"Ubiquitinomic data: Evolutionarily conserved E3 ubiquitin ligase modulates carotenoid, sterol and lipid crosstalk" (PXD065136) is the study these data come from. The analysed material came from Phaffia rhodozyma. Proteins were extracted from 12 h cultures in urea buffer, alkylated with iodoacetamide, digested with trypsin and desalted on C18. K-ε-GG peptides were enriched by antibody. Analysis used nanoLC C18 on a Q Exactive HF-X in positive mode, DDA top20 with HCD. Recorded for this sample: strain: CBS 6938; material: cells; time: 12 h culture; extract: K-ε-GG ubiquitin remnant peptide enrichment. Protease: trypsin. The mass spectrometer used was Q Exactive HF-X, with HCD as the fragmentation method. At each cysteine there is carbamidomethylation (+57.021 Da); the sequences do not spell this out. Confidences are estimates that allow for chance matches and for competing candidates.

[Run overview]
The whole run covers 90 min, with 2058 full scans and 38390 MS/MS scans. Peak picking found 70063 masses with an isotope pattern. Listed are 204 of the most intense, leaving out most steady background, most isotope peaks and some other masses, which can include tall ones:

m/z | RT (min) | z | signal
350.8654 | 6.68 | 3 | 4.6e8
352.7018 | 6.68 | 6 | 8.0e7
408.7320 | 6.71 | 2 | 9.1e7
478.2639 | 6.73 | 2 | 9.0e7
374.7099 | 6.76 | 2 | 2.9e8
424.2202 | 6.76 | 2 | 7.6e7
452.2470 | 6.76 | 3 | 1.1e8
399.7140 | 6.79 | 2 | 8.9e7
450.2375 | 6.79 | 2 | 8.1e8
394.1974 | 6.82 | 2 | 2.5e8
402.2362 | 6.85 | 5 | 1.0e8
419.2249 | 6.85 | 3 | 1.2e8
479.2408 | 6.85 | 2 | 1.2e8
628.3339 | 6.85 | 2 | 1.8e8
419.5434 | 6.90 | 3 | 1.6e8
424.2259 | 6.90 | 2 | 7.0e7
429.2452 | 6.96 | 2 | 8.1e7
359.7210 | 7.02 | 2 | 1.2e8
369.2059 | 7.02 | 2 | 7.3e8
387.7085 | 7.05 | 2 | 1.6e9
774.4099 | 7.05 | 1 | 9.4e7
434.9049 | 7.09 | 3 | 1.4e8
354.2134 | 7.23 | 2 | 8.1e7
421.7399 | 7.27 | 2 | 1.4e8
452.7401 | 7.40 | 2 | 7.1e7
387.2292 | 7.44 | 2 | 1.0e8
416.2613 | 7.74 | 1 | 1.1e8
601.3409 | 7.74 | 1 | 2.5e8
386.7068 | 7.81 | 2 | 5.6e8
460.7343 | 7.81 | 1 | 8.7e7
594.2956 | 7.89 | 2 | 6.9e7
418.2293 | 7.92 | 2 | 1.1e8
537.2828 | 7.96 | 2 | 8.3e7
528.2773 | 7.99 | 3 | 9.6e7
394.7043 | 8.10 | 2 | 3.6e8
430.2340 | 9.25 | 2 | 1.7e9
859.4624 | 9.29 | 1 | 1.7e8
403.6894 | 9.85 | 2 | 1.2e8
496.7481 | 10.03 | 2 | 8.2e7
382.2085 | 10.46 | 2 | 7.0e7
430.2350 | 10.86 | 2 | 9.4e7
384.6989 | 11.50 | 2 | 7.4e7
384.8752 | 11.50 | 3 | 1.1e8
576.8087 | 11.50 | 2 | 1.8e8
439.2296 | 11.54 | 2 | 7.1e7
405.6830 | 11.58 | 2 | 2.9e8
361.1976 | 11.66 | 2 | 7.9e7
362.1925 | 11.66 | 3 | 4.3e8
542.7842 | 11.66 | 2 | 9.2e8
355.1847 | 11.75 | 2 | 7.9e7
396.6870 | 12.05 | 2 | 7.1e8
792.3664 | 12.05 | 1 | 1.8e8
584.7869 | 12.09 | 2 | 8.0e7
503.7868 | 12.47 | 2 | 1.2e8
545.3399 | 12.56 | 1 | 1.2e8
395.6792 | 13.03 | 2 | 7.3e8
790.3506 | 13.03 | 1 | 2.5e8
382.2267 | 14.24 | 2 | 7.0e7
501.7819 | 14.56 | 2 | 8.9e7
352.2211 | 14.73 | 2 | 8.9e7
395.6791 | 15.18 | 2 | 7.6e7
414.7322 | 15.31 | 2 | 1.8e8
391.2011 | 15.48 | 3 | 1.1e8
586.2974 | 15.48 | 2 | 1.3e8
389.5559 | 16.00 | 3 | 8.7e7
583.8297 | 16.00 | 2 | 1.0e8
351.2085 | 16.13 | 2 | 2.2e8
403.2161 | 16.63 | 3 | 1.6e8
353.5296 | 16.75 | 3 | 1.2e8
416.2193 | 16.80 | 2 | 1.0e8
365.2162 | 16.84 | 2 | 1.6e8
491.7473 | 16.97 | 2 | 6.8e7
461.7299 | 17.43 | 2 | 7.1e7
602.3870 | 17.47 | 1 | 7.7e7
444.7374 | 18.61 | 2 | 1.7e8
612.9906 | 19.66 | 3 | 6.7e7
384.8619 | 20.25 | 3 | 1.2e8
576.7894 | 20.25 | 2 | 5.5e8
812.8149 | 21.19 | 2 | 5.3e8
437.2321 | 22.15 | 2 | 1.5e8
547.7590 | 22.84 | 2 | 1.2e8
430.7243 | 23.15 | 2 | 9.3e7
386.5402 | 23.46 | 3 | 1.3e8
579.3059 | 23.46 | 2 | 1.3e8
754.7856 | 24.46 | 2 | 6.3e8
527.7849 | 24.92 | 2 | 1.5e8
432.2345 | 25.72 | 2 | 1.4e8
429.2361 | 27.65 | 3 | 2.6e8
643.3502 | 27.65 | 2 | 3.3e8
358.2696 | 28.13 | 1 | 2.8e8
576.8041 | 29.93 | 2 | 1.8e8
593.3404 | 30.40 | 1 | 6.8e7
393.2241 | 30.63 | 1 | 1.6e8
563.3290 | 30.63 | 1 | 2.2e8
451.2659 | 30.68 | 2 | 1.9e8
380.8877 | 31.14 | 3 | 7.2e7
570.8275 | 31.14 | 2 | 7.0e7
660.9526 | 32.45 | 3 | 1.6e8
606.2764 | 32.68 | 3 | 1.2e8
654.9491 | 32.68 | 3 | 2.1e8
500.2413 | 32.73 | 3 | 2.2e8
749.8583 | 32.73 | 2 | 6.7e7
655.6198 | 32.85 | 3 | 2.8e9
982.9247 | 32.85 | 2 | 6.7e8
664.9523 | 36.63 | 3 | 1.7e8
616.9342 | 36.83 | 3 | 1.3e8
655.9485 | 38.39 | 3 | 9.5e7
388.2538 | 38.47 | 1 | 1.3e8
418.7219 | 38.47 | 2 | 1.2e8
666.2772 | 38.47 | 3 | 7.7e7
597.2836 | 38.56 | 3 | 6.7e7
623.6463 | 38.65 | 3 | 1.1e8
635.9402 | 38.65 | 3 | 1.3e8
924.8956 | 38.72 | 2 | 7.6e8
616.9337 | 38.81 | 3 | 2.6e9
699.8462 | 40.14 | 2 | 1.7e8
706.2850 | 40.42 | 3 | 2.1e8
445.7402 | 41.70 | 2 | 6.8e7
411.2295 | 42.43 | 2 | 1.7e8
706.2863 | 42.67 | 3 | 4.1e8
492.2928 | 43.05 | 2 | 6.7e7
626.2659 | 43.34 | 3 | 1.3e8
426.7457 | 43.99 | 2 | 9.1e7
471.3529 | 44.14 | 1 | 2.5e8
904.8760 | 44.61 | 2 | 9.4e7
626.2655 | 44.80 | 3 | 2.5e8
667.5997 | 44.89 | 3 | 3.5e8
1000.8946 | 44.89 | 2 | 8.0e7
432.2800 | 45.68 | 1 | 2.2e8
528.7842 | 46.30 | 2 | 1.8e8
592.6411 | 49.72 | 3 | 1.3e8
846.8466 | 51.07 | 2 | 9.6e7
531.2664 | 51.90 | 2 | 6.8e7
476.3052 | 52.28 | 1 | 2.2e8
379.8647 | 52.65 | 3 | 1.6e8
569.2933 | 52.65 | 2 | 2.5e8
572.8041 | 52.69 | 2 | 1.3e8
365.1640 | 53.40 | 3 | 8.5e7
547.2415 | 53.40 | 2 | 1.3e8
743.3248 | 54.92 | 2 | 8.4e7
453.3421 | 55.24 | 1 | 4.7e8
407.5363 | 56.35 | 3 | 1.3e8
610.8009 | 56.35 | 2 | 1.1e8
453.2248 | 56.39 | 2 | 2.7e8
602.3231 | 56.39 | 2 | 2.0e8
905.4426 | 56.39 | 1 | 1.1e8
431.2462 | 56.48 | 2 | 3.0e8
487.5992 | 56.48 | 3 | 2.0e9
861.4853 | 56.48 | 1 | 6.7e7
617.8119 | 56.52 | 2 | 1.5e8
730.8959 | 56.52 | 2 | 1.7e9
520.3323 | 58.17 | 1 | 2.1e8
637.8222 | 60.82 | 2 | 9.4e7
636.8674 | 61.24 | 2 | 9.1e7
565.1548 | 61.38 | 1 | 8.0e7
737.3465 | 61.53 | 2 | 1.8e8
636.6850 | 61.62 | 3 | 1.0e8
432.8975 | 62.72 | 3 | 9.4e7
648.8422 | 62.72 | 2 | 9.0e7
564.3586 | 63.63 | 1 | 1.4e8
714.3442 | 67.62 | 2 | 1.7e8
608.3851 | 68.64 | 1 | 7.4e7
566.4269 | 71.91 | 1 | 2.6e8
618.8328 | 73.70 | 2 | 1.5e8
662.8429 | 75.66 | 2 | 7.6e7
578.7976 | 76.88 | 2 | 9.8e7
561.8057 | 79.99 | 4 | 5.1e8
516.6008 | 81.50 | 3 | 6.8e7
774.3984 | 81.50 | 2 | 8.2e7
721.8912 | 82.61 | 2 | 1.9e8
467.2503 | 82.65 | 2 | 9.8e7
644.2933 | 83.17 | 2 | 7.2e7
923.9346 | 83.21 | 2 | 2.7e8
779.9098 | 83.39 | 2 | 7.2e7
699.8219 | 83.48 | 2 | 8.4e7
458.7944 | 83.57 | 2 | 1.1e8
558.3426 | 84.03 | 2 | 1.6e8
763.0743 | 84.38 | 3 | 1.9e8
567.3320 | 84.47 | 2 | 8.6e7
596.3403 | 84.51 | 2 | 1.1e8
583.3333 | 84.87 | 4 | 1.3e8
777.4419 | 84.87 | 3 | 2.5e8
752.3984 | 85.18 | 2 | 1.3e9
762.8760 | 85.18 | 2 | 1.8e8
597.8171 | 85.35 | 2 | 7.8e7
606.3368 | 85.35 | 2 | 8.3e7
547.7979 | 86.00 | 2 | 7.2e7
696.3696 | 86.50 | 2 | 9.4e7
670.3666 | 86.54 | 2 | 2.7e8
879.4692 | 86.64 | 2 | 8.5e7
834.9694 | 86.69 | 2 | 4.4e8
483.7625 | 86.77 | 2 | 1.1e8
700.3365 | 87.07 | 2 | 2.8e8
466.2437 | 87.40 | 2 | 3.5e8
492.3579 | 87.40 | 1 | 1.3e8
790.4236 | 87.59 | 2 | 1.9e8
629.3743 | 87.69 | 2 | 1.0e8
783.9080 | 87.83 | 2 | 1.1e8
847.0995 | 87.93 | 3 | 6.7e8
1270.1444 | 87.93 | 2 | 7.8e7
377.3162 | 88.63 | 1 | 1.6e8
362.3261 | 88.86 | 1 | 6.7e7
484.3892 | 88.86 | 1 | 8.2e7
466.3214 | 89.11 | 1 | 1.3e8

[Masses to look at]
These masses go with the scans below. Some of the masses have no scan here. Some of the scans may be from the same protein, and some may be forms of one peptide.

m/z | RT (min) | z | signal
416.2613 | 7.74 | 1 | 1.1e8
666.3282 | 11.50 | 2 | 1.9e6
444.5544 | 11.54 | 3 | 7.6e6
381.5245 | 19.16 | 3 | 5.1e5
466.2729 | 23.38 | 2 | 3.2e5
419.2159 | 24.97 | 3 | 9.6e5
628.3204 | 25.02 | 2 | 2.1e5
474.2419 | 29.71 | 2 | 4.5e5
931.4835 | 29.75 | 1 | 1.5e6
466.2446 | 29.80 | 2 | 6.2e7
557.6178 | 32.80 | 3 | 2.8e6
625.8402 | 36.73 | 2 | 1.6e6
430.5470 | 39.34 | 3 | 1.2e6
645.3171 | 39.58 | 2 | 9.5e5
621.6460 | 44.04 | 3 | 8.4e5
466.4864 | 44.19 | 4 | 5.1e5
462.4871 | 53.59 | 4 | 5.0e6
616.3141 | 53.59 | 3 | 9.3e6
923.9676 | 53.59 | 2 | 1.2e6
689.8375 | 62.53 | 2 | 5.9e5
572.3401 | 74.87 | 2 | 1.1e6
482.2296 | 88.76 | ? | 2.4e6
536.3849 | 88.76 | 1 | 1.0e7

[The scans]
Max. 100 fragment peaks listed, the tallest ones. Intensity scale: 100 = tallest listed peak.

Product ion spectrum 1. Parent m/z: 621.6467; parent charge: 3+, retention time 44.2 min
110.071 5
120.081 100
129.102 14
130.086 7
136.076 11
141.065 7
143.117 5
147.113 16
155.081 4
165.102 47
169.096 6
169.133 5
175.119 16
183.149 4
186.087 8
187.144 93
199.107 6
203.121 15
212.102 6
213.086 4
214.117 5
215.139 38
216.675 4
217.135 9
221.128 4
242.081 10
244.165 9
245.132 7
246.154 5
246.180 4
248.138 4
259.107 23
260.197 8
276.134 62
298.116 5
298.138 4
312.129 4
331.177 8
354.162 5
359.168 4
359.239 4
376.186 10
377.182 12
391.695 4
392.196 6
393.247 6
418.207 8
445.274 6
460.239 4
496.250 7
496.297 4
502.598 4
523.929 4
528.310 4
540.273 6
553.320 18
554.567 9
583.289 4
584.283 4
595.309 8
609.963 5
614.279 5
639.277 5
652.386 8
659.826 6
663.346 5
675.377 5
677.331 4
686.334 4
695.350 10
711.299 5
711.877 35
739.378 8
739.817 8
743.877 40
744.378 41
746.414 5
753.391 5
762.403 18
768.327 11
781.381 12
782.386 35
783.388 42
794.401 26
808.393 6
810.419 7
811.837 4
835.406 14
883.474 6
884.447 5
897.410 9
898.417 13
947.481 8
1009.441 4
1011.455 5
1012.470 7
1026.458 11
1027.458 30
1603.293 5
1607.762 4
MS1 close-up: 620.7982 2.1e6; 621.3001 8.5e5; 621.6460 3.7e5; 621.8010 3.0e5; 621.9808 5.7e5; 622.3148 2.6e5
Potential peptides:
1) FQTPAEK[GG]HAFM[Oxidation]GQLK, secure, 99%
Source protein: 60s ribosomal protein l3 (A0A0F7SSD0, Phaffia rhodozyma)
Interpreted peaks: 147.113 is y1 +K, 260.197 is y2 +L, 445.274 is y4 +GQ, 739.378 is y6 +FM[Oxidation], 810.419 is y7 +A, 947.481 is y8 +H, 595.309 is y9^2 +K[GG], 659.826 is y10^2 +E, 695.350 is y11^2 +A, 743.877 is y12^2 +P, 496.250 is y12^3, 794.401 is y13^2 +T, 276.134 is b2 +FQ, 377.182 is b3 +T, 129.102 is y1-18, 130.086 is y1-17, 528.310 is y5-64, 746.414 is y7-64, 883.474 is y8-64, 663.346 is y11-64^2, 711.877 is y12-64^2, 762.403 is y13-64^2, 259.107 is b2-17, 359.168 is b3-18, 248.138 is a2, 298.138 is internal PAE, 110.071 is Imm-H, 120.081 is Imm-F, 744.378 is y12^2 isotope

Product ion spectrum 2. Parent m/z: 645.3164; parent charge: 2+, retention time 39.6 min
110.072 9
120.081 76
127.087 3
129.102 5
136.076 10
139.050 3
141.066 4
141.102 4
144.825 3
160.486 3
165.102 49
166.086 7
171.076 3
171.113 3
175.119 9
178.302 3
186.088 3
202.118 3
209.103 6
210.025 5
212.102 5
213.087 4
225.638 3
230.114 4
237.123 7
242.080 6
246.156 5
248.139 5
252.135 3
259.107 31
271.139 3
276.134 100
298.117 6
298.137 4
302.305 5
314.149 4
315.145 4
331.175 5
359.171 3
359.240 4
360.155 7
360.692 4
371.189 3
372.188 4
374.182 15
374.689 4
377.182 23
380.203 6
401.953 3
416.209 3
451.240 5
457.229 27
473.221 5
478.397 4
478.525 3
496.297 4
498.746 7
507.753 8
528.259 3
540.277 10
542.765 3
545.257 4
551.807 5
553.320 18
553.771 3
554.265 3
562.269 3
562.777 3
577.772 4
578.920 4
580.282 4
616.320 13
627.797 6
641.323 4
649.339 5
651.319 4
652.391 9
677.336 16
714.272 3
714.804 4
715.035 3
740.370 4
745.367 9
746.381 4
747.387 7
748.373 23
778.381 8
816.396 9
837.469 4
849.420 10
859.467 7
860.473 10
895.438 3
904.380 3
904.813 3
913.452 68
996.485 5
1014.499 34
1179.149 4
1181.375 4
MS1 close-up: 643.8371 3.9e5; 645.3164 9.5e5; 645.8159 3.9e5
Relative to scan 1, the neutral mass is about 573.30 Da lighter. Recurring here: that scan's b2 and b3. Shifted by that mass, divided by the ion's charge: that scan's y7 to 237.123 (y2 here), y8 to 374.182 (y3 here), y12^2 to 457.229 (y7^2 here), y13^2 to 507.753 (y8^2 here).
Potential peptides:
1) FQTPAEK[GG]HAF, secure, 99%
Source protein: 60s ribosomal protein l3 (A0A0F7SSD0, Phaffia rhodozyma)
Interpreted peaks: 166.086 is y1 +F, 237.123 is y2 +A, 374.182 is y3 +H, 616.320 is y4 +K[GG], 745.367 is y5 +E, 816.396 is y6 +A, 913.452 is y7 +P, 457.229 is y7^2, 1014.499 is y8 +T, 507.753 is y8^2, 276.134 is b2 +FQ, 377.182 is b3 +T, 562.777 is b9^2, 895.438 is y7-18, 996.485 is y8-18, 498.746 is y8-18^2, 259.107 is b2-17, 359.171 is b3-18, 360.155 is b3-17, 553.771 is b9-18^2, 554.265 is b9-17^2, 248.139 is a2, 202.118 is internal QT-28, 209.103 is internal HA, 212.102 is internal QT-18, 230.114 is internal QT, 298.137 is internal PAE, 372.188 is internal EK[GG], 380.203 is internal K[GG]H, 451.240 is internal K[GG]HA, 540.277 is internal PAEK[GG], 580.282 is internal AEK[GG]H, 677.336 is internal PAEK[GG]H, 748.373 is internal PAEK[GG]HA, 110.072 is Imm-H, 120.081 is Imm-F

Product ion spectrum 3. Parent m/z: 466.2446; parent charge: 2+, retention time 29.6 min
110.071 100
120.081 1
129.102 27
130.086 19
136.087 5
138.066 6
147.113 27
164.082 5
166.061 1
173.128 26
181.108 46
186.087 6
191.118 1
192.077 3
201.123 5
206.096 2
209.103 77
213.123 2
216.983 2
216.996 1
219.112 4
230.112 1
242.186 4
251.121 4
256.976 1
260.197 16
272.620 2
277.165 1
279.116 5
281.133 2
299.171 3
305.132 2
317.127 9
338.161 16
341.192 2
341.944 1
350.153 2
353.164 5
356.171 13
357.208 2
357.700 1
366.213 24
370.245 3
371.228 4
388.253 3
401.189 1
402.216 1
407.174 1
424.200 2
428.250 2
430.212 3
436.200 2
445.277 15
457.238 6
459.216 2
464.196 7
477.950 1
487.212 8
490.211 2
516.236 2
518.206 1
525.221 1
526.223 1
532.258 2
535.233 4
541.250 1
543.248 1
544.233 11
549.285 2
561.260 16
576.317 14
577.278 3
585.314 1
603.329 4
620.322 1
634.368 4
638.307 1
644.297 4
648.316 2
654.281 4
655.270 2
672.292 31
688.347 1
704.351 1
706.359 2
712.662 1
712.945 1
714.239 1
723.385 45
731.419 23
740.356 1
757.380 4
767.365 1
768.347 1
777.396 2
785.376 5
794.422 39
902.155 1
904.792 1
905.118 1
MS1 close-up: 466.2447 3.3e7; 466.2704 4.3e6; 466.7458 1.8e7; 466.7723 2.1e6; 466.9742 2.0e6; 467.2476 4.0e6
Against scan 1, the neutral mass is about 931.44 Da lighter. Recurring here: that scan's y1, y2 and y4.
Potential peptides:
1) HAFMGQLK, secure, 99%
Source protein: 60s ribosomal protein l3 (A0A0F7SSD0, Phaffia rhodozyma)
Interpreted peaks: 147.113 is y1 +K, 260.197 is y2 +L, 388.253 is y3 +Q, 445.277 is y4 +G, 576.317 is y5 +M, 723.385 is y6 +F, 794.422 is y7 +A, 209.103 is b2 +HA, 356.171 is b3 +F, 487.212 is b4 +M, 544.233 is b5 +G, 272.620 is b5^2, 672.292 is b6 +Q, 785.376 is b7 +L, 129.102 is y1-18, 130.086 is y1-17, 242.186 is y2-18, 370.245 is y3-18, 371.228 is y3-17, 428.250 is y4-17, 706.359 is y6-17, 777.396 is y7-17, 338.161 is b3-18, 526.223 is b5-18, 654.281 is b6-18, 655.270 is b6-17, 767.365 is b7-18, 768.347 is b7-17, 181.108 is a2, 459.216 is a4, 516.236 is a5, 644.297 is a6, 757.380 is a7, 457.238 is precursor-18^2, 186.087 is internal GQ, 191.118 is internal AF-28, 219.112 is internal AF, 251.121 is internal FM-28, 279.116 is internal FM, 299.171 is internal GQL, 317.127 is internal MGQ, 350.153 is internal AFM, 407.174 is internal AFMG, 430.212 is internal MGQL, 464.196 is internal FMGQ, 110.071 is Imm-H, 120.081 is Imm-F

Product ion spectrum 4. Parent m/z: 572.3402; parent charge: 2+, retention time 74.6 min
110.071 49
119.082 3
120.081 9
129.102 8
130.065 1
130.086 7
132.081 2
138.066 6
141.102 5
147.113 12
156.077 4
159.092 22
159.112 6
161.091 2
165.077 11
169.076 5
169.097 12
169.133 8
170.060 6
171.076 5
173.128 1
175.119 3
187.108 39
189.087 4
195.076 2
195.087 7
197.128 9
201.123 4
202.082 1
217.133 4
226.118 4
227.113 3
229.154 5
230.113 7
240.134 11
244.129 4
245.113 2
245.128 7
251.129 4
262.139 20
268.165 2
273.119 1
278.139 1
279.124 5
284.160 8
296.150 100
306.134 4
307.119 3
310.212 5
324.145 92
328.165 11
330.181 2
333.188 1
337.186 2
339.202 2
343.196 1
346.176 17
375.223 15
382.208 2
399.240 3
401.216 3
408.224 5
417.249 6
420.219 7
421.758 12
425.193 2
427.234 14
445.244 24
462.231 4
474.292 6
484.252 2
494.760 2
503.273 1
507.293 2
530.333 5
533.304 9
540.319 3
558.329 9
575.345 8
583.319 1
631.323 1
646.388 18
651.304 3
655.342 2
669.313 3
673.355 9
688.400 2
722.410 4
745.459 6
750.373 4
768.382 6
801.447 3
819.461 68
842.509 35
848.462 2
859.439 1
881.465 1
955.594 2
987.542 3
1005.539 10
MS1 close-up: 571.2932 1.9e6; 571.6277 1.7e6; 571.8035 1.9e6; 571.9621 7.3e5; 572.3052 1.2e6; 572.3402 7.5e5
Potential peptides:
1) STLPVLLSASR, probable, 90%
Source protein: Leukotriene-a4 hydrolase (A0A0F7SK11, Phaffia rhodozyma)
Interpreted peaks: 175.119 is y1 +R, 333.188 is y3 +AS, 420.219 is y4 +S, 533.304 is y5 +L, 646.388 is y6 +L, 745.459 is y7 +V, 842.509 is y8 +P, 421.758 is y8^2, 955.594 is y9 +L, 189.087 is b2 +ST, 171.076 is b2-18, 284.160 is b3-18, 161.091 is a2
Apparently also in the isolation window: HWPFTVIDK/2 at m/z 571.80, with 147.113 is y1, 262.139 is y2, 324.145 is b2, 375.223 is y3, 474.292 is y4, 669.313 is b5, 722.410 is y6, 768.382 is b6, 819.461 is y7, 881.465 is b7, 1005.539 is y8

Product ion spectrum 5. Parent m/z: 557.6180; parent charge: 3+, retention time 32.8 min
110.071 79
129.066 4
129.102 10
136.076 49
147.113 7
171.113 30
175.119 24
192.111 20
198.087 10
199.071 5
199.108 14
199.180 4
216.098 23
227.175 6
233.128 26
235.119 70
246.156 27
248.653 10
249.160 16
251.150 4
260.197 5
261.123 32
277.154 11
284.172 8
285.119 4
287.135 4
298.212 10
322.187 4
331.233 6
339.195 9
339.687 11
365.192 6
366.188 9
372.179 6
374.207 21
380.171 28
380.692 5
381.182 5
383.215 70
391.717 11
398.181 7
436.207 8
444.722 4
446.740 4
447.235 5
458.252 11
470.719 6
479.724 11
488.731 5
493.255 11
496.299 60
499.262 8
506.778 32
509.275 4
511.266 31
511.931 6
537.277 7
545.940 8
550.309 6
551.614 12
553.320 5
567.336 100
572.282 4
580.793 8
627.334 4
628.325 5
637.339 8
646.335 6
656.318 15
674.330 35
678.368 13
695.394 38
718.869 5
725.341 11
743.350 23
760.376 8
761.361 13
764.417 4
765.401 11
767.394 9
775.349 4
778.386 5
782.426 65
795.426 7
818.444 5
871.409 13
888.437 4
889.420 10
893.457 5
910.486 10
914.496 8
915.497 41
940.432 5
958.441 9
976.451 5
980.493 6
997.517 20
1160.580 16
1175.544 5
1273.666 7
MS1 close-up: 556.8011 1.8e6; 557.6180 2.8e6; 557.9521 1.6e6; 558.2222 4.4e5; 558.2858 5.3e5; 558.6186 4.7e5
Potential peptides:
1) HPYLYSQSQAIHAR, secure, 99%
Source protein: Leukotriene-a4 hydrolase (A0A0F7SK11, Phaffia rhodozyma)
Interpreted peaks: 175.119 is y1 +R, 246.156 is y2 +A, 383.215 is y3 +H, 192.111 is y3^2, 496.299 is y4 +I, 248.653 is y4^2, 567.336 is y5 +A, 284.172 is y5^2, 695.394 is y6 +Q, 782.426 is y7 +S, 391.717 is y7^2, 910.486 is y8 +Q, 997.517 is y9 +S, 499.262 is y9^2, 1160.580 is y10 +Y, 580.793 is y10^2, 1273.666 is y11 +L, 637.339 is y11^2, 718.869 is y12^2 +Y, 767.394 is y13^2 +P, 511.931 is y13^3, 235.119 is b2 +HP, 398.181 is b3 +Y, 511.266 is b4 +L, 674.330 is b5 +Y, 761.361 is b6 +S, 381.182 is b6^2, 889.420 is b7 +Q, 976.451 is b8 +S, 488.731 is b8^2, 1175.544 is b10 +QA, 366.188 is y3-17, 550.309 is y5-17, 678.368 is y6-17, 339.687 is y6-17^2, 764.417 is y7-18, 765.401 is y7-17, 893.457 is y8-17, 446.740 is y8-18^2, 447.235 is y8-17^2, 980.493 is y9-17, 572.282 is y10-17^2, 628.325 is y11-18^2, 380.171 is b3-18, 493.255 is b4-18, 656.318 is b5-18, 743.350 is b6-18, 372.179 is b6-18^2, 871.409 is b7-18, 436.207 is b7-18^2, 958.441 is b8-18, 479.724 is b8-18^2, 646.335 is a5, 551.614 is precursor-18^3, 198.087 is internal SQ-18, 216.098 is internal SQ, 233.128 is internal PY-28, 249.160 is internal YL-28, 251.150 is internal IH, 261.123 is internal PY, 277.154 is internal YL, 287.135 is internal SQA, 322.187 is internal AIH, 374.207 is internal PYL, 110.071 is Imm-H, 136.076 is Imm-Y

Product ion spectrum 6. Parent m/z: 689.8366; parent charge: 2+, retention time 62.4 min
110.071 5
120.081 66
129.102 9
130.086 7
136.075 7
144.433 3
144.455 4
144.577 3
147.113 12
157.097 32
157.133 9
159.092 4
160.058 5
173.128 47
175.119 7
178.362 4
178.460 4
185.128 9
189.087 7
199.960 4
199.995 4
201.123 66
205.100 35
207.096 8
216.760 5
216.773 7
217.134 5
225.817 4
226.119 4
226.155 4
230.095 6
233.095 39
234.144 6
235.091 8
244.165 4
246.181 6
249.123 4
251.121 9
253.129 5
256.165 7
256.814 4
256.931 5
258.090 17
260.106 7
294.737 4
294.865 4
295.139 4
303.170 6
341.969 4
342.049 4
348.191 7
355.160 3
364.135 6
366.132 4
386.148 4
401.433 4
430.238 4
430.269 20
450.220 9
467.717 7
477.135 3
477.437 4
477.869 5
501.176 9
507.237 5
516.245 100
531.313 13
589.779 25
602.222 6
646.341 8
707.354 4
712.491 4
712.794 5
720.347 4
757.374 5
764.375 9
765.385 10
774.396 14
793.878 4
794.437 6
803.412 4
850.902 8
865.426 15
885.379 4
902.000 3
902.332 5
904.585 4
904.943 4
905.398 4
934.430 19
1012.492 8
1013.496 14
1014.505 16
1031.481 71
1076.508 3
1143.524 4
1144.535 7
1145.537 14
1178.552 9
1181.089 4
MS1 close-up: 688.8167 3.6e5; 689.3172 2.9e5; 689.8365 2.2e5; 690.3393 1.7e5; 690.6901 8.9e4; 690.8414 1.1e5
Potential peptides:
1) SLFPCQDTPSVK, secure, 99%
Source protein: Leukotriene-a4 hydrolase (A0A0F7SK11, Phaffia rhodozyma)
Interpreted peaks: 147.113 is y1 +K, 246.181 is y2 +V, 430.269 is y4 +PS, 531.313 is y5 +T, 646.341 is y6 +D, 774.396 is y7 +Q, 934.430 is y8 +C, 467.717 is y8^2, 1031.481 is y9 +P, 516.245 is y9^2, 1178.552 is y10 +F, 589.779 is y10^2, 201.123 is b2 +SL, 348.191 is b3 +F, 129.102 is y1-18, 130.086 is y1-17, 757.374 is y7-17, 507.237 is y9-18^2, 173.128 is a2, 230.095 is internal PC-28, 258.090 is internal PC, 386.148 is internal PCQ, 501.176 is internal PCQD, 602.222 is internal PCQDT, 120.081 is Imm-F
Apparently also in the isolation window: TMMFTGGSLSESK/2 at m/z 688.32, with 233.095 is b2, 234.144 is y2, 364.135 is b3, 450.220 is y4, 707.354 is y7, 764.375 is y8, 865.426 is y9, 1012.492 is y10

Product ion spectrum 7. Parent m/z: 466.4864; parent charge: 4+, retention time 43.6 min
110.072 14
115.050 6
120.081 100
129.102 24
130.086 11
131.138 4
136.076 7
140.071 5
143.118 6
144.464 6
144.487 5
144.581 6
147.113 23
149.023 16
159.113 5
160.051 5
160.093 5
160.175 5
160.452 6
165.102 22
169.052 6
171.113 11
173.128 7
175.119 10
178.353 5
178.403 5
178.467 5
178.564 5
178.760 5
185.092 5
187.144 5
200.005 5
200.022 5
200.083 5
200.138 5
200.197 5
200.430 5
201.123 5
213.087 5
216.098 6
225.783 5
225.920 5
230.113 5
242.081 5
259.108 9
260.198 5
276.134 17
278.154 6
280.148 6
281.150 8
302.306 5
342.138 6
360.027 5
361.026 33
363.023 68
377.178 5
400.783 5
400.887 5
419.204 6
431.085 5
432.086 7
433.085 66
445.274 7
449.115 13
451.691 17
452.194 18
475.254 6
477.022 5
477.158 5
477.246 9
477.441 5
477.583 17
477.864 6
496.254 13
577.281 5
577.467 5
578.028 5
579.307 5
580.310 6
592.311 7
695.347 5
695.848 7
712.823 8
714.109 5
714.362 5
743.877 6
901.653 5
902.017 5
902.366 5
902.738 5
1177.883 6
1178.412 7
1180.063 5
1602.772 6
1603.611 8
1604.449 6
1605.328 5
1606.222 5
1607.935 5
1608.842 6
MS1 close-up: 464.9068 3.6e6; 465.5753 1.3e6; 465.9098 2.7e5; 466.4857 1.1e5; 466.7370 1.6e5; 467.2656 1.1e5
The same neutral mass as scan 1, in a different charge state. Shared peaks include that scan's b2, b3, y1, y2, y4, y11^2, y12^2 and y12^3.
Potential peptides:
1) FQTPAEK[GG]HAFM[Oxidation]GQLK, secure, 99%
Source protein: 60s ribosomal protein l3 (A0A0F7SSD0, Phaffia rhodozyma)
Interpreted peaks: 147.113 is y1 +K, 260.198 is y2 +L, 445.274 is y4 +GQ, 592.311 is y5 +M[Oxidation], 695.347 is y11^2, 743.877 is y12^2 +P, 496.254 is y12^3, 276.134 is b2 +FQ, 377.178 is b3 +T, 129.102 is y1-18, 130.086 is y1-17, 259.108 is b2-17, 110.072 is Imm-H, 120.081 is Imm-F, 695.848 is y11^2 isotope

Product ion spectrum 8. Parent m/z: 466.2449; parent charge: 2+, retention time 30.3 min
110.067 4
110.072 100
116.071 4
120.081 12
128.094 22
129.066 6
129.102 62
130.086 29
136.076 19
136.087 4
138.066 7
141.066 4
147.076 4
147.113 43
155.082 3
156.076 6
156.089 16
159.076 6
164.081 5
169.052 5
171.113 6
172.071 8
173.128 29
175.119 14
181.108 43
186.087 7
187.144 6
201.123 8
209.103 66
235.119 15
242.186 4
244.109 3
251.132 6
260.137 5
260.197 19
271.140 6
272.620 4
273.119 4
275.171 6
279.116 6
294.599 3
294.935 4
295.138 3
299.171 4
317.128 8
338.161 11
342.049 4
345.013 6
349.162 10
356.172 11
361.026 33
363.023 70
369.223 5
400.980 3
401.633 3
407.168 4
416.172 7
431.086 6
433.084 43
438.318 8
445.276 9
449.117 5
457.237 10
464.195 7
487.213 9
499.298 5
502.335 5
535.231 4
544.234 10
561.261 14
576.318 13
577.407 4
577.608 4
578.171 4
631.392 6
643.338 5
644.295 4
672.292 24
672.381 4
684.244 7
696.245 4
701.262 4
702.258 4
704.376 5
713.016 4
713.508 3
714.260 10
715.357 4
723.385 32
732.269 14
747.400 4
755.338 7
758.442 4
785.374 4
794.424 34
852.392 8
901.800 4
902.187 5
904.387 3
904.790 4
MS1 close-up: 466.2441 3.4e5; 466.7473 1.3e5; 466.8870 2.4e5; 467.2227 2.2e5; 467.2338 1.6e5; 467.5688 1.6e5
Same precursor as scan 3. Recurring here: that scan's b6, b7, y1, y2, y4, y5, y6 and y7.
Potential peptides:
1) HAFMGQLK, secure, 99%
Source protein: 60s ribosomal protein l3 (A0A0F7SSD0, Phaffia rhodozyma)
Interpreted peaks: 147.113 is y1 +K, 260.197 is y2 +L, 445.276 is y4 +GQ, 576.318 is y5 +M, 723.385 is y6 +F, 794.424 is y7 +A, 209.103 is b2 +HA, 356.172 is b3 +F, 487.213 is b4 +M, 244.109 is b4^2, 544.234 is b5 +G, 272.620 is b5^2, 672.292 is b6 +Q, 785.374 is b7 +L, 129.102 is y1-18, 130.086 is y1-17, 242.186 is y2-18, 338.161 is b3-18, 181.108 is a2, 644.295 is a6, 457.237 is precursor-18^2, 186.087 is internal GQ, 279.116 is internal FM, 299.171 is internal GQL, 317.128 is internal MGQ, 464.195 is internal FMGQ, 110.072 is Imm-H, 120.081 is Imm-F

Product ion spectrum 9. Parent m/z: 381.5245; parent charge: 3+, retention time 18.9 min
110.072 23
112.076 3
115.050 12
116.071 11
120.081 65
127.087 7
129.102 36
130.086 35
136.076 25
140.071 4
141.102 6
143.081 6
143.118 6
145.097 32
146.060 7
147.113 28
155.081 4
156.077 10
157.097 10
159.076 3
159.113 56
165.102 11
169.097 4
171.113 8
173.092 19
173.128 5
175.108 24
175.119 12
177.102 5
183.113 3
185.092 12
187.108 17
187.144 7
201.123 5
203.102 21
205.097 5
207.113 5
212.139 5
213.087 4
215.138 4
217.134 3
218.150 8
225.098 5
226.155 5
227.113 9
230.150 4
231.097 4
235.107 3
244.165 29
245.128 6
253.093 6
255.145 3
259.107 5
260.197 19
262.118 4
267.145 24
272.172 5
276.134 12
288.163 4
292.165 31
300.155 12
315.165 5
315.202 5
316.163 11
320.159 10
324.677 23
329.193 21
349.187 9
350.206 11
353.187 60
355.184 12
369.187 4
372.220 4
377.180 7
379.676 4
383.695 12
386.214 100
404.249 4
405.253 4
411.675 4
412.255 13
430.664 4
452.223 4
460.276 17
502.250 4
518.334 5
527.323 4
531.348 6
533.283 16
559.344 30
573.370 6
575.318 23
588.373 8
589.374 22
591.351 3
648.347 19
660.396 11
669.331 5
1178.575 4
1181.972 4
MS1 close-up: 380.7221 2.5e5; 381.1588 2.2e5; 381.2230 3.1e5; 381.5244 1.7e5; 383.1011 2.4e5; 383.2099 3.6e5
Potential peptides:
1) FQTPAEK[GG]HA, outside chance, 35%
Source protein: 60s ribosomal protein l3 (A0A0F7SSD0, Phaffia rhodozyma), if the peptide is right
Interpreted peaks: 227.113 is y2 +HA, 669.331 is y5 +AEK[GG], 383.695 is y6^2 +P, 276.134 is b2 +FQ, 377.180 is b3 +T, 452.223 is y3-17, 259.107 is b2-17, 349.187 is a3, 110.072 is Imm-H, 120.081 is Imm-F

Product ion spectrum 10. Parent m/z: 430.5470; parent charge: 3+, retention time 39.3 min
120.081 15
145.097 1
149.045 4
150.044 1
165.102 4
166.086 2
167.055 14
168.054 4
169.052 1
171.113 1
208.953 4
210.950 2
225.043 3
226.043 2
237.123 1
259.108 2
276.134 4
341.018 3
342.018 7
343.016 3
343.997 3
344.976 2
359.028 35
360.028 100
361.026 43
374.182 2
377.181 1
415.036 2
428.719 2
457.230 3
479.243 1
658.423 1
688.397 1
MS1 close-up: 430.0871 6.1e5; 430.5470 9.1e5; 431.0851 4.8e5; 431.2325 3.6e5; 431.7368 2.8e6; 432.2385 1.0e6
The same neutral mass as scan 2, in a different charge state and at about the same time. Recurring here: scan 2's b2, b3, y1, y2, y3 and y7^2.
Potential peptides:
1) FQTPAEK[GG]HAF, favoured, 75%
Source protein: 60s ribosomal protein l3 (A0A0F7SSD0, Phaffia rhodozyma), if the peptide is right
Interpreted peaks: 166.086 is y1 +F, 237.123 is y2 +A, 374.182 is y3 +H, 457.230 is y7^2, 276.134 is b2 +FQ, 377.181 is b3 +T, 259.108 is b2-17, 120.081 is Imm-F

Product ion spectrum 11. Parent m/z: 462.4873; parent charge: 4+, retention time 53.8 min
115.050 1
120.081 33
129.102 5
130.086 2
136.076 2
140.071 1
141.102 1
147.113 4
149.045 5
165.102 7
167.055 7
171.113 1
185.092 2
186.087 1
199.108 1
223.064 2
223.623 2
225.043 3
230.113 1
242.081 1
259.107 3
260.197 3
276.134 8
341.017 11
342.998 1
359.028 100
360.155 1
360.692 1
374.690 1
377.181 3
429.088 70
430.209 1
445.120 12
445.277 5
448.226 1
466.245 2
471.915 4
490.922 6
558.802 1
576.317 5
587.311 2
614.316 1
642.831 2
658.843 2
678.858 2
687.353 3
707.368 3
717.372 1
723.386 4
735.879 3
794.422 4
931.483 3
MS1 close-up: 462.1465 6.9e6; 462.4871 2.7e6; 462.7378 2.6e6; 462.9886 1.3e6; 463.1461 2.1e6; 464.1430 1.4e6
Relative to scan 7, the neutral mass is about 16.00 Da lighter. Shared peaks include that scan's b2, b3, y1, y2 and y4. Moved by the same mass, divided by the ion's charge: that scan's y5 to 576.317, y11^2 to 687.353, y12^2 to 735.879, y12^3 to 490.922.
Potential peptides:
1) FQTPAEK[GG]HAFMGQLK, secure, 99%
Source protein: 60s ribosomal protein l3 (A0A0F7SSD0, Phaffia rhodozyma)
Interpreted peaks: 147.113 is y1 +K, 260.197 is y2 +L, 445.277 is y4 +GQ, 576.317 is y5 +M, 723.386 is y6 +F, 794.422 is y7 +A, 931.483 is y8 +H, 466.245 is y8^2, 587.311 is y9^2 +K[GG], 687.353 is y11^2 +AE, 735.879 is y12^2 +P, 490.922 is y12^3, 276.134 is b2 +FQ, 377.181 is b3 +T, 129.102 is y1-18, 130.086 is y1-17, 642.831 is y10-18^2, 259.107 is b2-17, 360.155 is b3-17, 430.209 is internal MGQL, 120.081 is Imm-F

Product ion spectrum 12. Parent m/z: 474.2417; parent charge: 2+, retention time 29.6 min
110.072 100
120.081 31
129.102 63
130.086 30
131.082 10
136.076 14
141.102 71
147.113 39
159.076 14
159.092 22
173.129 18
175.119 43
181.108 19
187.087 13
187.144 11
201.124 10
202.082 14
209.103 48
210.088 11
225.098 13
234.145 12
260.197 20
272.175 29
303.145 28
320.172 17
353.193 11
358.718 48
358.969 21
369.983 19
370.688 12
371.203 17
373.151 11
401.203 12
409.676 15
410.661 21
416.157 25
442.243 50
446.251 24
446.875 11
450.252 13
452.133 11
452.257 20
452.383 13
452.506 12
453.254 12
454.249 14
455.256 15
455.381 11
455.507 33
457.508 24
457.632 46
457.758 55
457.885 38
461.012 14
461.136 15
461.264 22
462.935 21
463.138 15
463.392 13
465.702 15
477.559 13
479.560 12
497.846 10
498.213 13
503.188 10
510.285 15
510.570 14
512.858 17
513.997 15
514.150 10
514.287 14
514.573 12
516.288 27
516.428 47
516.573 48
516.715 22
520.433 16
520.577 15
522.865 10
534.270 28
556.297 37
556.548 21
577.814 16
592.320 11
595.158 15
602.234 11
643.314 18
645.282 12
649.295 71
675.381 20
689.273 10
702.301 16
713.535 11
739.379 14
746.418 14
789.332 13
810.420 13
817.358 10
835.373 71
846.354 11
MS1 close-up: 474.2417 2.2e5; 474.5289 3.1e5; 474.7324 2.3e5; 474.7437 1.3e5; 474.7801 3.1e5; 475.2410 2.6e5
Compared with scan 8, the neutral mass is about 15.99 Da heavier. Recurring here: scan 8's b2, y1 and y2. Shifted by that mass: scan 8's y6 to 739.379, y7 to 810.420.
Potential peptides:
1) HAFM[Oxidation]GQLK, probable, 90%
Source protein: 60s ribosomal protein l3 (A0A0F7SSD0, Phaffia rhodozyma)
Interpreted peaks: 147.113 is y1 +K, 260.197 is y2 +L, 739.379 is y6, 810.420 is y7 +A, 209.103 is b2 +HA, 129.102 is y1-18, 130.086 is y1-17, 675.381 is y6-64, 746.418 is y7-64, 181.108 is a2, 442.243 is precursor-64^2, 110.072 is Imm-H, 120.081 is Imm-F
Apparently also in the isolation window: TGSGFCYR/2 at m/z 474.21, with 159.076 is b2, 175.119 is y1, 498.213 is y3, 645.282 is y4, 702.301 is y5, 789.332 is y6, 846.354 is y7

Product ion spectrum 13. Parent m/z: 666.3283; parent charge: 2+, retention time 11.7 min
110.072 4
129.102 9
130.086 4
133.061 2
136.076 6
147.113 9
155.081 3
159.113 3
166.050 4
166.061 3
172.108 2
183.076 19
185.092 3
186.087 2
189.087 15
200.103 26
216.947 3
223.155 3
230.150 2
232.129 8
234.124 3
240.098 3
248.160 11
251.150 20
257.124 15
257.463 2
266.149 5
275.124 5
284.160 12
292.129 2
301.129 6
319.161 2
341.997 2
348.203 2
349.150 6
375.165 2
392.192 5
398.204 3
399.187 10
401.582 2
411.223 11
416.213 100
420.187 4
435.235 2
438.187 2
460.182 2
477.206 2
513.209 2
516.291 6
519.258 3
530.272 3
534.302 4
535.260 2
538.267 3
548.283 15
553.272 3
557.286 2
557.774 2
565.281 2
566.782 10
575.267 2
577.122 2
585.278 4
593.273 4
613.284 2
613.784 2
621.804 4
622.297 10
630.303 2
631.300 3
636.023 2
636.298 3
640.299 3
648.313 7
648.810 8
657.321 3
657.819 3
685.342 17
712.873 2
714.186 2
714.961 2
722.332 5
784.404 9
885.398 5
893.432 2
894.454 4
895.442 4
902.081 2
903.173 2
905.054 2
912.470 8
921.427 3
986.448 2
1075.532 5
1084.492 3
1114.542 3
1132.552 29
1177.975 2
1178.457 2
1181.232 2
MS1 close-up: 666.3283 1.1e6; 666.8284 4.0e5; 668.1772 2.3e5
Potential peptides:
1) AQGYQVHHYTK, secure, 99%
Source protein: phosphoglycerate dehydrogenase (A0A0F7SJS4, Phaffia rhodozyma)
Interpreted peaks: 147.113 is y1 +K, 248.160 is y2 +T, 411.223 is y3 +Y, 548.283 is y4 +H, 685.342 is y5 +H, 784.404 is y6 +V, 912.470 is y7 +Q, 1075.532 is y8 +Y, 538.267 is y8^2, 1132.552 is y9 +G, 566.782 is y9^2, 200.103 is b2 +AQ, 257.124 is b3 +G, 420.187 is b4 +Y, 921.427 is b8, 1084.492 is b9 +Y, 593.273 is b10^2 +T, 129.102 is y1-18, 130.086 is y1-17, 230.150 is y2-18, 530.272 is y4-18, 894.454 is y7-18, 895.442 is y7-17, 1114.542 is y9-18, 557.774 is y9-18^2, 621.804 is y10-18^2, 622.297 is y10-17^2, 183.076 is b2-17, 240.098 is b3-17, 172.108 is a2, 392.192 is a4, 893.432 is a8, 657.321 is precursor-18^2, 657.819 is precursor-17^2, 186.087 is internal QG, 275.124 is internal HH, 292.129 is internal YQ, 301.129 is internal HY, 349.150 is internal QGY, 438.187 is internal HHY, 477.206 is internal QGYQ, 110.072 is Imm-H, 136.076 is Imm-Y

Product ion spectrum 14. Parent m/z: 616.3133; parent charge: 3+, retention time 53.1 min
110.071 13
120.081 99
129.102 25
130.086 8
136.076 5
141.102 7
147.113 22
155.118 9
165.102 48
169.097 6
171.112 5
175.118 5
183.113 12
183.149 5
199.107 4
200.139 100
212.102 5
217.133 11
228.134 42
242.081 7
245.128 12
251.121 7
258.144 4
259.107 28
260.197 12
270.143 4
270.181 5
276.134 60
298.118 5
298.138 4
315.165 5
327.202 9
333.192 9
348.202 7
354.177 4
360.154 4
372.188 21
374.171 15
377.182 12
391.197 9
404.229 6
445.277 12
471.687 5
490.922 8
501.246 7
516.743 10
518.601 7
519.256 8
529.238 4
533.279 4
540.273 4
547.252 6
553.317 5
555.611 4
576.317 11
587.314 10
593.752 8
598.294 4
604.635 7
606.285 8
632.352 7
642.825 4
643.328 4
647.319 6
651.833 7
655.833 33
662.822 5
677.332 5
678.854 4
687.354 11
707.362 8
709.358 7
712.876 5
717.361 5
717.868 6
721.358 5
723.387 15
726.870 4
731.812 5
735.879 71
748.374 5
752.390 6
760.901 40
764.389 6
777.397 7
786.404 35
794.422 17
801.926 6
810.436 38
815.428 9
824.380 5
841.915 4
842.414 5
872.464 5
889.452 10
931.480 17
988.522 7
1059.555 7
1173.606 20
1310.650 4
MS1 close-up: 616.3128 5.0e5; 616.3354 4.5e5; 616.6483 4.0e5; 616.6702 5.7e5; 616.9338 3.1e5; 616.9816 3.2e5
Same neutral mass as scan 11, at another charge. The peaks in common include scan 11's y5, y6, y7, y8, y9^2, y11^2, y12^2 and y12^3.
Potential peptides:
1) FQTPAEK[GG]HAFMGQLK, secure, 99%
Source protein: 60s ribosomal protein l3 (A0A0F7SSD0, Phaffia rhodozyma)
Interpreted peaks: 147.113 is y1 +K, 260.197 is y2 +L, 445.277 is y4 +GQ, 576.317 is y5 +M, 723.387 is y6 +F, 794.422 is y7 +A, 931.480 is y8 +H, 587.314 is y9^2 +K[GG], 651.833 is y10^2 +E, 687.354 is y11^2 +A, 735.879 is y12^2 +P, 490.922 is y12^3, 786.404 is y13^2 +T, 276.134 is b2 +FQ, 377.182 is b3 +T, 129.102 is y1-18, 130.086 is y1-17, 777.397 is y7-17, 642.825 is y10-18^2, 726.870 is y12-18^2, 259.107 is b2-17, 360.154 is b3-17, 841.915 is b14-18^2, 270.143 is internal TPA, 298.138 is internal PAE, 540.273 is internal PAEK[GG], 677.332 is internal PAEK[GG]H, 748.374 is internal PAEK[GG]HA, 110.071 is Imm-H, 120.081 is Imm-F, 643.328 is y10-18^2 isotope, 842.414 is b14-18^2 isotope

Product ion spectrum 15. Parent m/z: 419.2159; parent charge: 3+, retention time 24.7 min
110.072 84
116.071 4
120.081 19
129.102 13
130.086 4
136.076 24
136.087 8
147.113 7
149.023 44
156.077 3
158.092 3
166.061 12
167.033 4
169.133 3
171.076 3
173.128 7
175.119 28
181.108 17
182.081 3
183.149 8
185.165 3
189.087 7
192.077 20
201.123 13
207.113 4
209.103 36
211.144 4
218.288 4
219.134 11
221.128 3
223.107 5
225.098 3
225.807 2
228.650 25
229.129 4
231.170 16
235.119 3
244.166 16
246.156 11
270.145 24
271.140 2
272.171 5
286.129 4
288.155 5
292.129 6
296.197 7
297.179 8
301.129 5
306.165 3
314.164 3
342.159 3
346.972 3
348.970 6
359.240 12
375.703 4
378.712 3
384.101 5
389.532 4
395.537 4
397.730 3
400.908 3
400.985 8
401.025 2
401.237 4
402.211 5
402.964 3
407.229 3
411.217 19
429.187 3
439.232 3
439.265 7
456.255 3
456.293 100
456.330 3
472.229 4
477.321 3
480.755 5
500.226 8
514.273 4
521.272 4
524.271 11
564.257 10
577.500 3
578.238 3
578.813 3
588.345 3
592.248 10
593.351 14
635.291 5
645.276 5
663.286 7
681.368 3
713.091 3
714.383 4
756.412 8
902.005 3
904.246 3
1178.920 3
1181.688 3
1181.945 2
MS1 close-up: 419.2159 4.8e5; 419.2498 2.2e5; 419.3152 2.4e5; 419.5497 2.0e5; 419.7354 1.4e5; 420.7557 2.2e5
Potential peptides:
1) AHSGFYHPIAR, secure, 99%
Source protein: Leukotriene-a4 hydrolase (A0A0F7SK11, Phaffia rhodozyma)
Interpreted peaks: 175.119 is y1 +R, 246.156 is y2 +A, 359.240 is y3 +I, 456.293 is y4 +P, 228.650 is y4^2, 593.351 is y5 +H, 297.179 is y5^2, 756.412 is y6 +Y, 378.712 is y6^2, 480.755 is y8^2 +GF, 524.271 is y9^2 +S, 395.537 is y10^3 +H, 209.103 is b2 +AH, 500.226 is b5 +SGF, 663.286 is b6 +Y, 158.092 is y1-17, 229.129 is y2-17, 439.265 is y4-17, 645.276 is b6-18, 181.108 is a2, 472.229 is a5, 635.291 is a6, 183.149 is internal PI-28, 211.144 is internal PI, 225.098 is internal HS, 235.119 is internal HP, 292.129 is internal SGF, 301.129 is internal YH, 429.187 is internal HSGF, 110.072 is Imm-H, 120.081 is Imm-F, 136.076 is Imm-Y

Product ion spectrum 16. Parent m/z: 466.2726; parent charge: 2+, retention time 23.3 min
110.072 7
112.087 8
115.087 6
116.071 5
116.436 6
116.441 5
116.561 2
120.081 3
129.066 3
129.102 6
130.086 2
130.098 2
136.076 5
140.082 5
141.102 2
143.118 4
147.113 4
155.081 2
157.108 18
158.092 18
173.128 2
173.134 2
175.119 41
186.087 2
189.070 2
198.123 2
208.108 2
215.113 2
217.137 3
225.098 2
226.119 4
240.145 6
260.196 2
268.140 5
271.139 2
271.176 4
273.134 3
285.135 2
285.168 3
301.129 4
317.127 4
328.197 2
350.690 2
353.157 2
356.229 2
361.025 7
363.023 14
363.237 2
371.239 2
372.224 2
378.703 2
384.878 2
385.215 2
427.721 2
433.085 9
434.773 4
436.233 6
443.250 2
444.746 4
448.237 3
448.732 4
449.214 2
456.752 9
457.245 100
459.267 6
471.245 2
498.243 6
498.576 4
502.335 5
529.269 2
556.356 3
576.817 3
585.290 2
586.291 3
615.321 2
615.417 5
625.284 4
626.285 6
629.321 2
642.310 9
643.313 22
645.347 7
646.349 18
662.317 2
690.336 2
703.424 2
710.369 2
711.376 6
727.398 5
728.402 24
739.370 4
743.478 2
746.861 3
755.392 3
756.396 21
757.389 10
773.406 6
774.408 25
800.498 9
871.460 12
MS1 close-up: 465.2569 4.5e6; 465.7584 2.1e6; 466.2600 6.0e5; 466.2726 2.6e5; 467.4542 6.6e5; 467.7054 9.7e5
Potential peptides:
1) MGQLK[GG]IK, probable, 90%
Source protein: 60s ribosomal protein l3 (A0A0F7SSD0, Phaffia rhodozyma)
Interpreted peaks: 147.113 is y1 +K, 260.196 is y2 +I, 502.335 is y3 +K[GG], 615.417 is y4 +L, 743.478 is y5 +Q, 800.498 is y6 +G, 189.070 is b2 +MG, 317.127 is b3 +Q, 129.102 is y1-18, 130.086 is y1-17

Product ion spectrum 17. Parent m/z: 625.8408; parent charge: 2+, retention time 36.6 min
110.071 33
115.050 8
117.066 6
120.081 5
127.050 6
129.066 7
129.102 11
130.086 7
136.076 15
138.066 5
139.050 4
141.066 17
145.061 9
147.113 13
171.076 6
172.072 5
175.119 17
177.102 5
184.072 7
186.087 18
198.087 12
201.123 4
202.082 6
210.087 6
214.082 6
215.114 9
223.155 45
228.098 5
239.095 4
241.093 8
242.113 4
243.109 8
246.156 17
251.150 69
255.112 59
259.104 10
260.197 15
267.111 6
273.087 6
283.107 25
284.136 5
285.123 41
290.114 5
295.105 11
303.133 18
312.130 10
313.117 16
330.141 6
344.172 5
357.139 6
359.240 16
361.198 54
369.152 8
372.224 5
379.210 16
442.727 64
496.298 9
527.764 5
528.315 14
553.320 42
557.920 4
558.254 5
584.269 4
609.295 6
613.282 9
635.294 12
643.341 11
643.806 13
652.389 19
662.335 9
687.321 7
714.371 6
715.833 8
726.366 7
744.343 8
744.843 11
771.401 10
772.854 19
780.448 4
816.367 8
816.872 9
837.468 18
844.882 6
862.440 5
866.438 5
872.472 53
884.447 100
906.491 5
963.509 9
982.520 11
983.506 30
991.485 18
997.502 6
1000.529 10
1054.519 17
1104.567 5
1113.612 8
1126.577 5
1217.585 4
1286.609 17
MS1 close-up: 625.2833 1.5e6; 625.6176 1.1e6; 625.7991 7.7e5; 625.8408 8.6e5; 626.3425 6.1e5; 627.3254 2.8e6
Potential peptides:
1) HLQPLGSEEIK, secure, 99%
Source protein: phosphoglycerate dehydrogenase (A0A0F7SJS4, Phaffia rhodozyma)
Interpreted peaks: 147.113 is y1 +K, 260.197 is y2 +I, 662.335 is y6, 872.472 is y8 +PL, 1000.529 is y9 +Q, 1113.612 is y10 +L, 251.150 is b2 +HL, 379.210 is b3 +Q, 862.440 is b8, 991.485 is b9 +E, 1104.567 is b10 +I, 129.102 is y1-18, 130.086 is y1-17, 982.520 is y9-18, 983.506 is y9-17, 361.198 is b3-18, 223.155 is a2, 613.282 is internal PLGSEE, 110.071 is Imm-H

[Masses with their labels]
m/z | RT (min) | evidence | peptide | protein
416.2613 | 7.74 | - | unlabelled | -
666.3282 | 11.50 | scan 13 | AQGYQVHHYTK | phosphoglycerate dehydrogenase (A0A0F7SJS4)
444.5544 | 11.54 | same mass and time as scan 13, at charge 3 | AQGYQVHHYTK | phosphoglycerate dehydrogenase (A0A0F7SJS4)
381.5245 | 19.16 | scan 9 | FQTPAEK[GG]HA (only a guess) | 60s ribosomal protein l3 (A0A0F7SSD0), if the peptide is right
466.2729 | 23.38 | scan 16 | MGQLK[GG]IK | 60s ribosomal protein l3 (A0A0F7SSD0)
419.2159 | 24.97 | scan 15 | AHSGFYHPIAR | Leukotriene-a4 hydrolase (A0A0F7SK11)
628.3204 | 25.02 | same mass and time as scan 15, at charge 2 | AHSGFYHPIAR | Leukotriene-a4 hydrolase (A0A0F7SK11)
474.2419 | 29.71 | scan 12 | HAFM[Oxidation]GQLK | 60s ribosomal protein l3 (A0A0F7SSD0)
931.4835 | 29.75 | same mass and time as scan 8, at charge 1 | HAFMGQLK | 60s ribosomal protein l3 (A0A0F7SSD0)
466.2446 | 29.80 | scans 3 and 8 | HAFMGQLK | 60s ribosomal protein l3 (A0A0F7SSD0)
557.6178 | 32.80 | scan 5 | HPYLYSQSQAIHAR | Leukotriene-a4 hydrolase (A0A0F7SK11)
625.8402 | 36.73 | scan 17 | HLQPLGSEEIK | phosphoglycerate dehydrogenase (A0A0F7SJS4)
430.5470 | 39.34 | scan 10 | FQTPAEK[GG]HAF (uncertain) | 60s ribosomal protein l3 (A0A0F7SSD0), if the peptide is right
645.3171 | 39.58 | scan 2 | FQTPAEK[GG]HAF | 60s ribosomal protein l3 (A0A0F7SSD0)
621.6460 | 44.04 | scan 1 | FQTPAEK[GG]HAFM[Oxidation]GQLK | 60s ribosomal protein l3 (A0A0F7SSD0)
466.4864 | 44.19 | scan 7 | FQTPAEK[GG]HAFM[Oxidation]GQLK | 60s ribosomal protein l3 (A0A0F7SSD0)
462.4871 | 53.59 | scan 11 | FQTPAEK[GG]HAFMGQLK | 60s ribosomal protein l3 (A0A0F7SSD0)
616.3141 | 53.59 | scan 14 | FQTPAEK[GG]HAFMGQLK | 60s ribosomal protein l3 (A0A0F7SSD0)
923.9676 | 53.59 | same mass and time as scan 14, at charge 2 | FQTPAEK[GG]HAFMGQLK | 60s ribosomal protein l3 (A0A0F7SSD0)
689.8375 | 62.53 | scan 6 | SLFPCQDTPSVK | Leukotriene-a4 hydrolase (A0A0F7SK11)
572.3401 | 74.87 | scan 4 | STLPVLLSASR | Leukotriene-a4 hydrolase (A0A0F7SK11)
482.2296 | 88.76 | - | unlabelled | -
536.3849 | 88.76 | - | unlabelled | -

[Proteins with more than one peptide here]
- Scans 1, 2, 3, 7, 8, 11, 12, 14 and 16: 4 peptides of 60s ribosomal protein l3 (A0A0F7SSD0, Phaffia rhodozyma). These scans cover residues 371-387 of its 388 residues. Scans 9 and 10 may belong here too.
- Scans 4, 5, 6 and 15: 4 peptides of Leukotriene-a4 hydrolase (A0A0F7SK11, Phaffia rhodozyma). These scans cover residues 141-166, 175-185 and 625-635 of its 646 residues.
- Scans 13 and 17: 2 peptides of phosphoglycerate dehydrogenase (A0A0F7SJS4, Phaffia rhodozyma). These scans cover residues 91-101 and 118-128 of its 510 residues.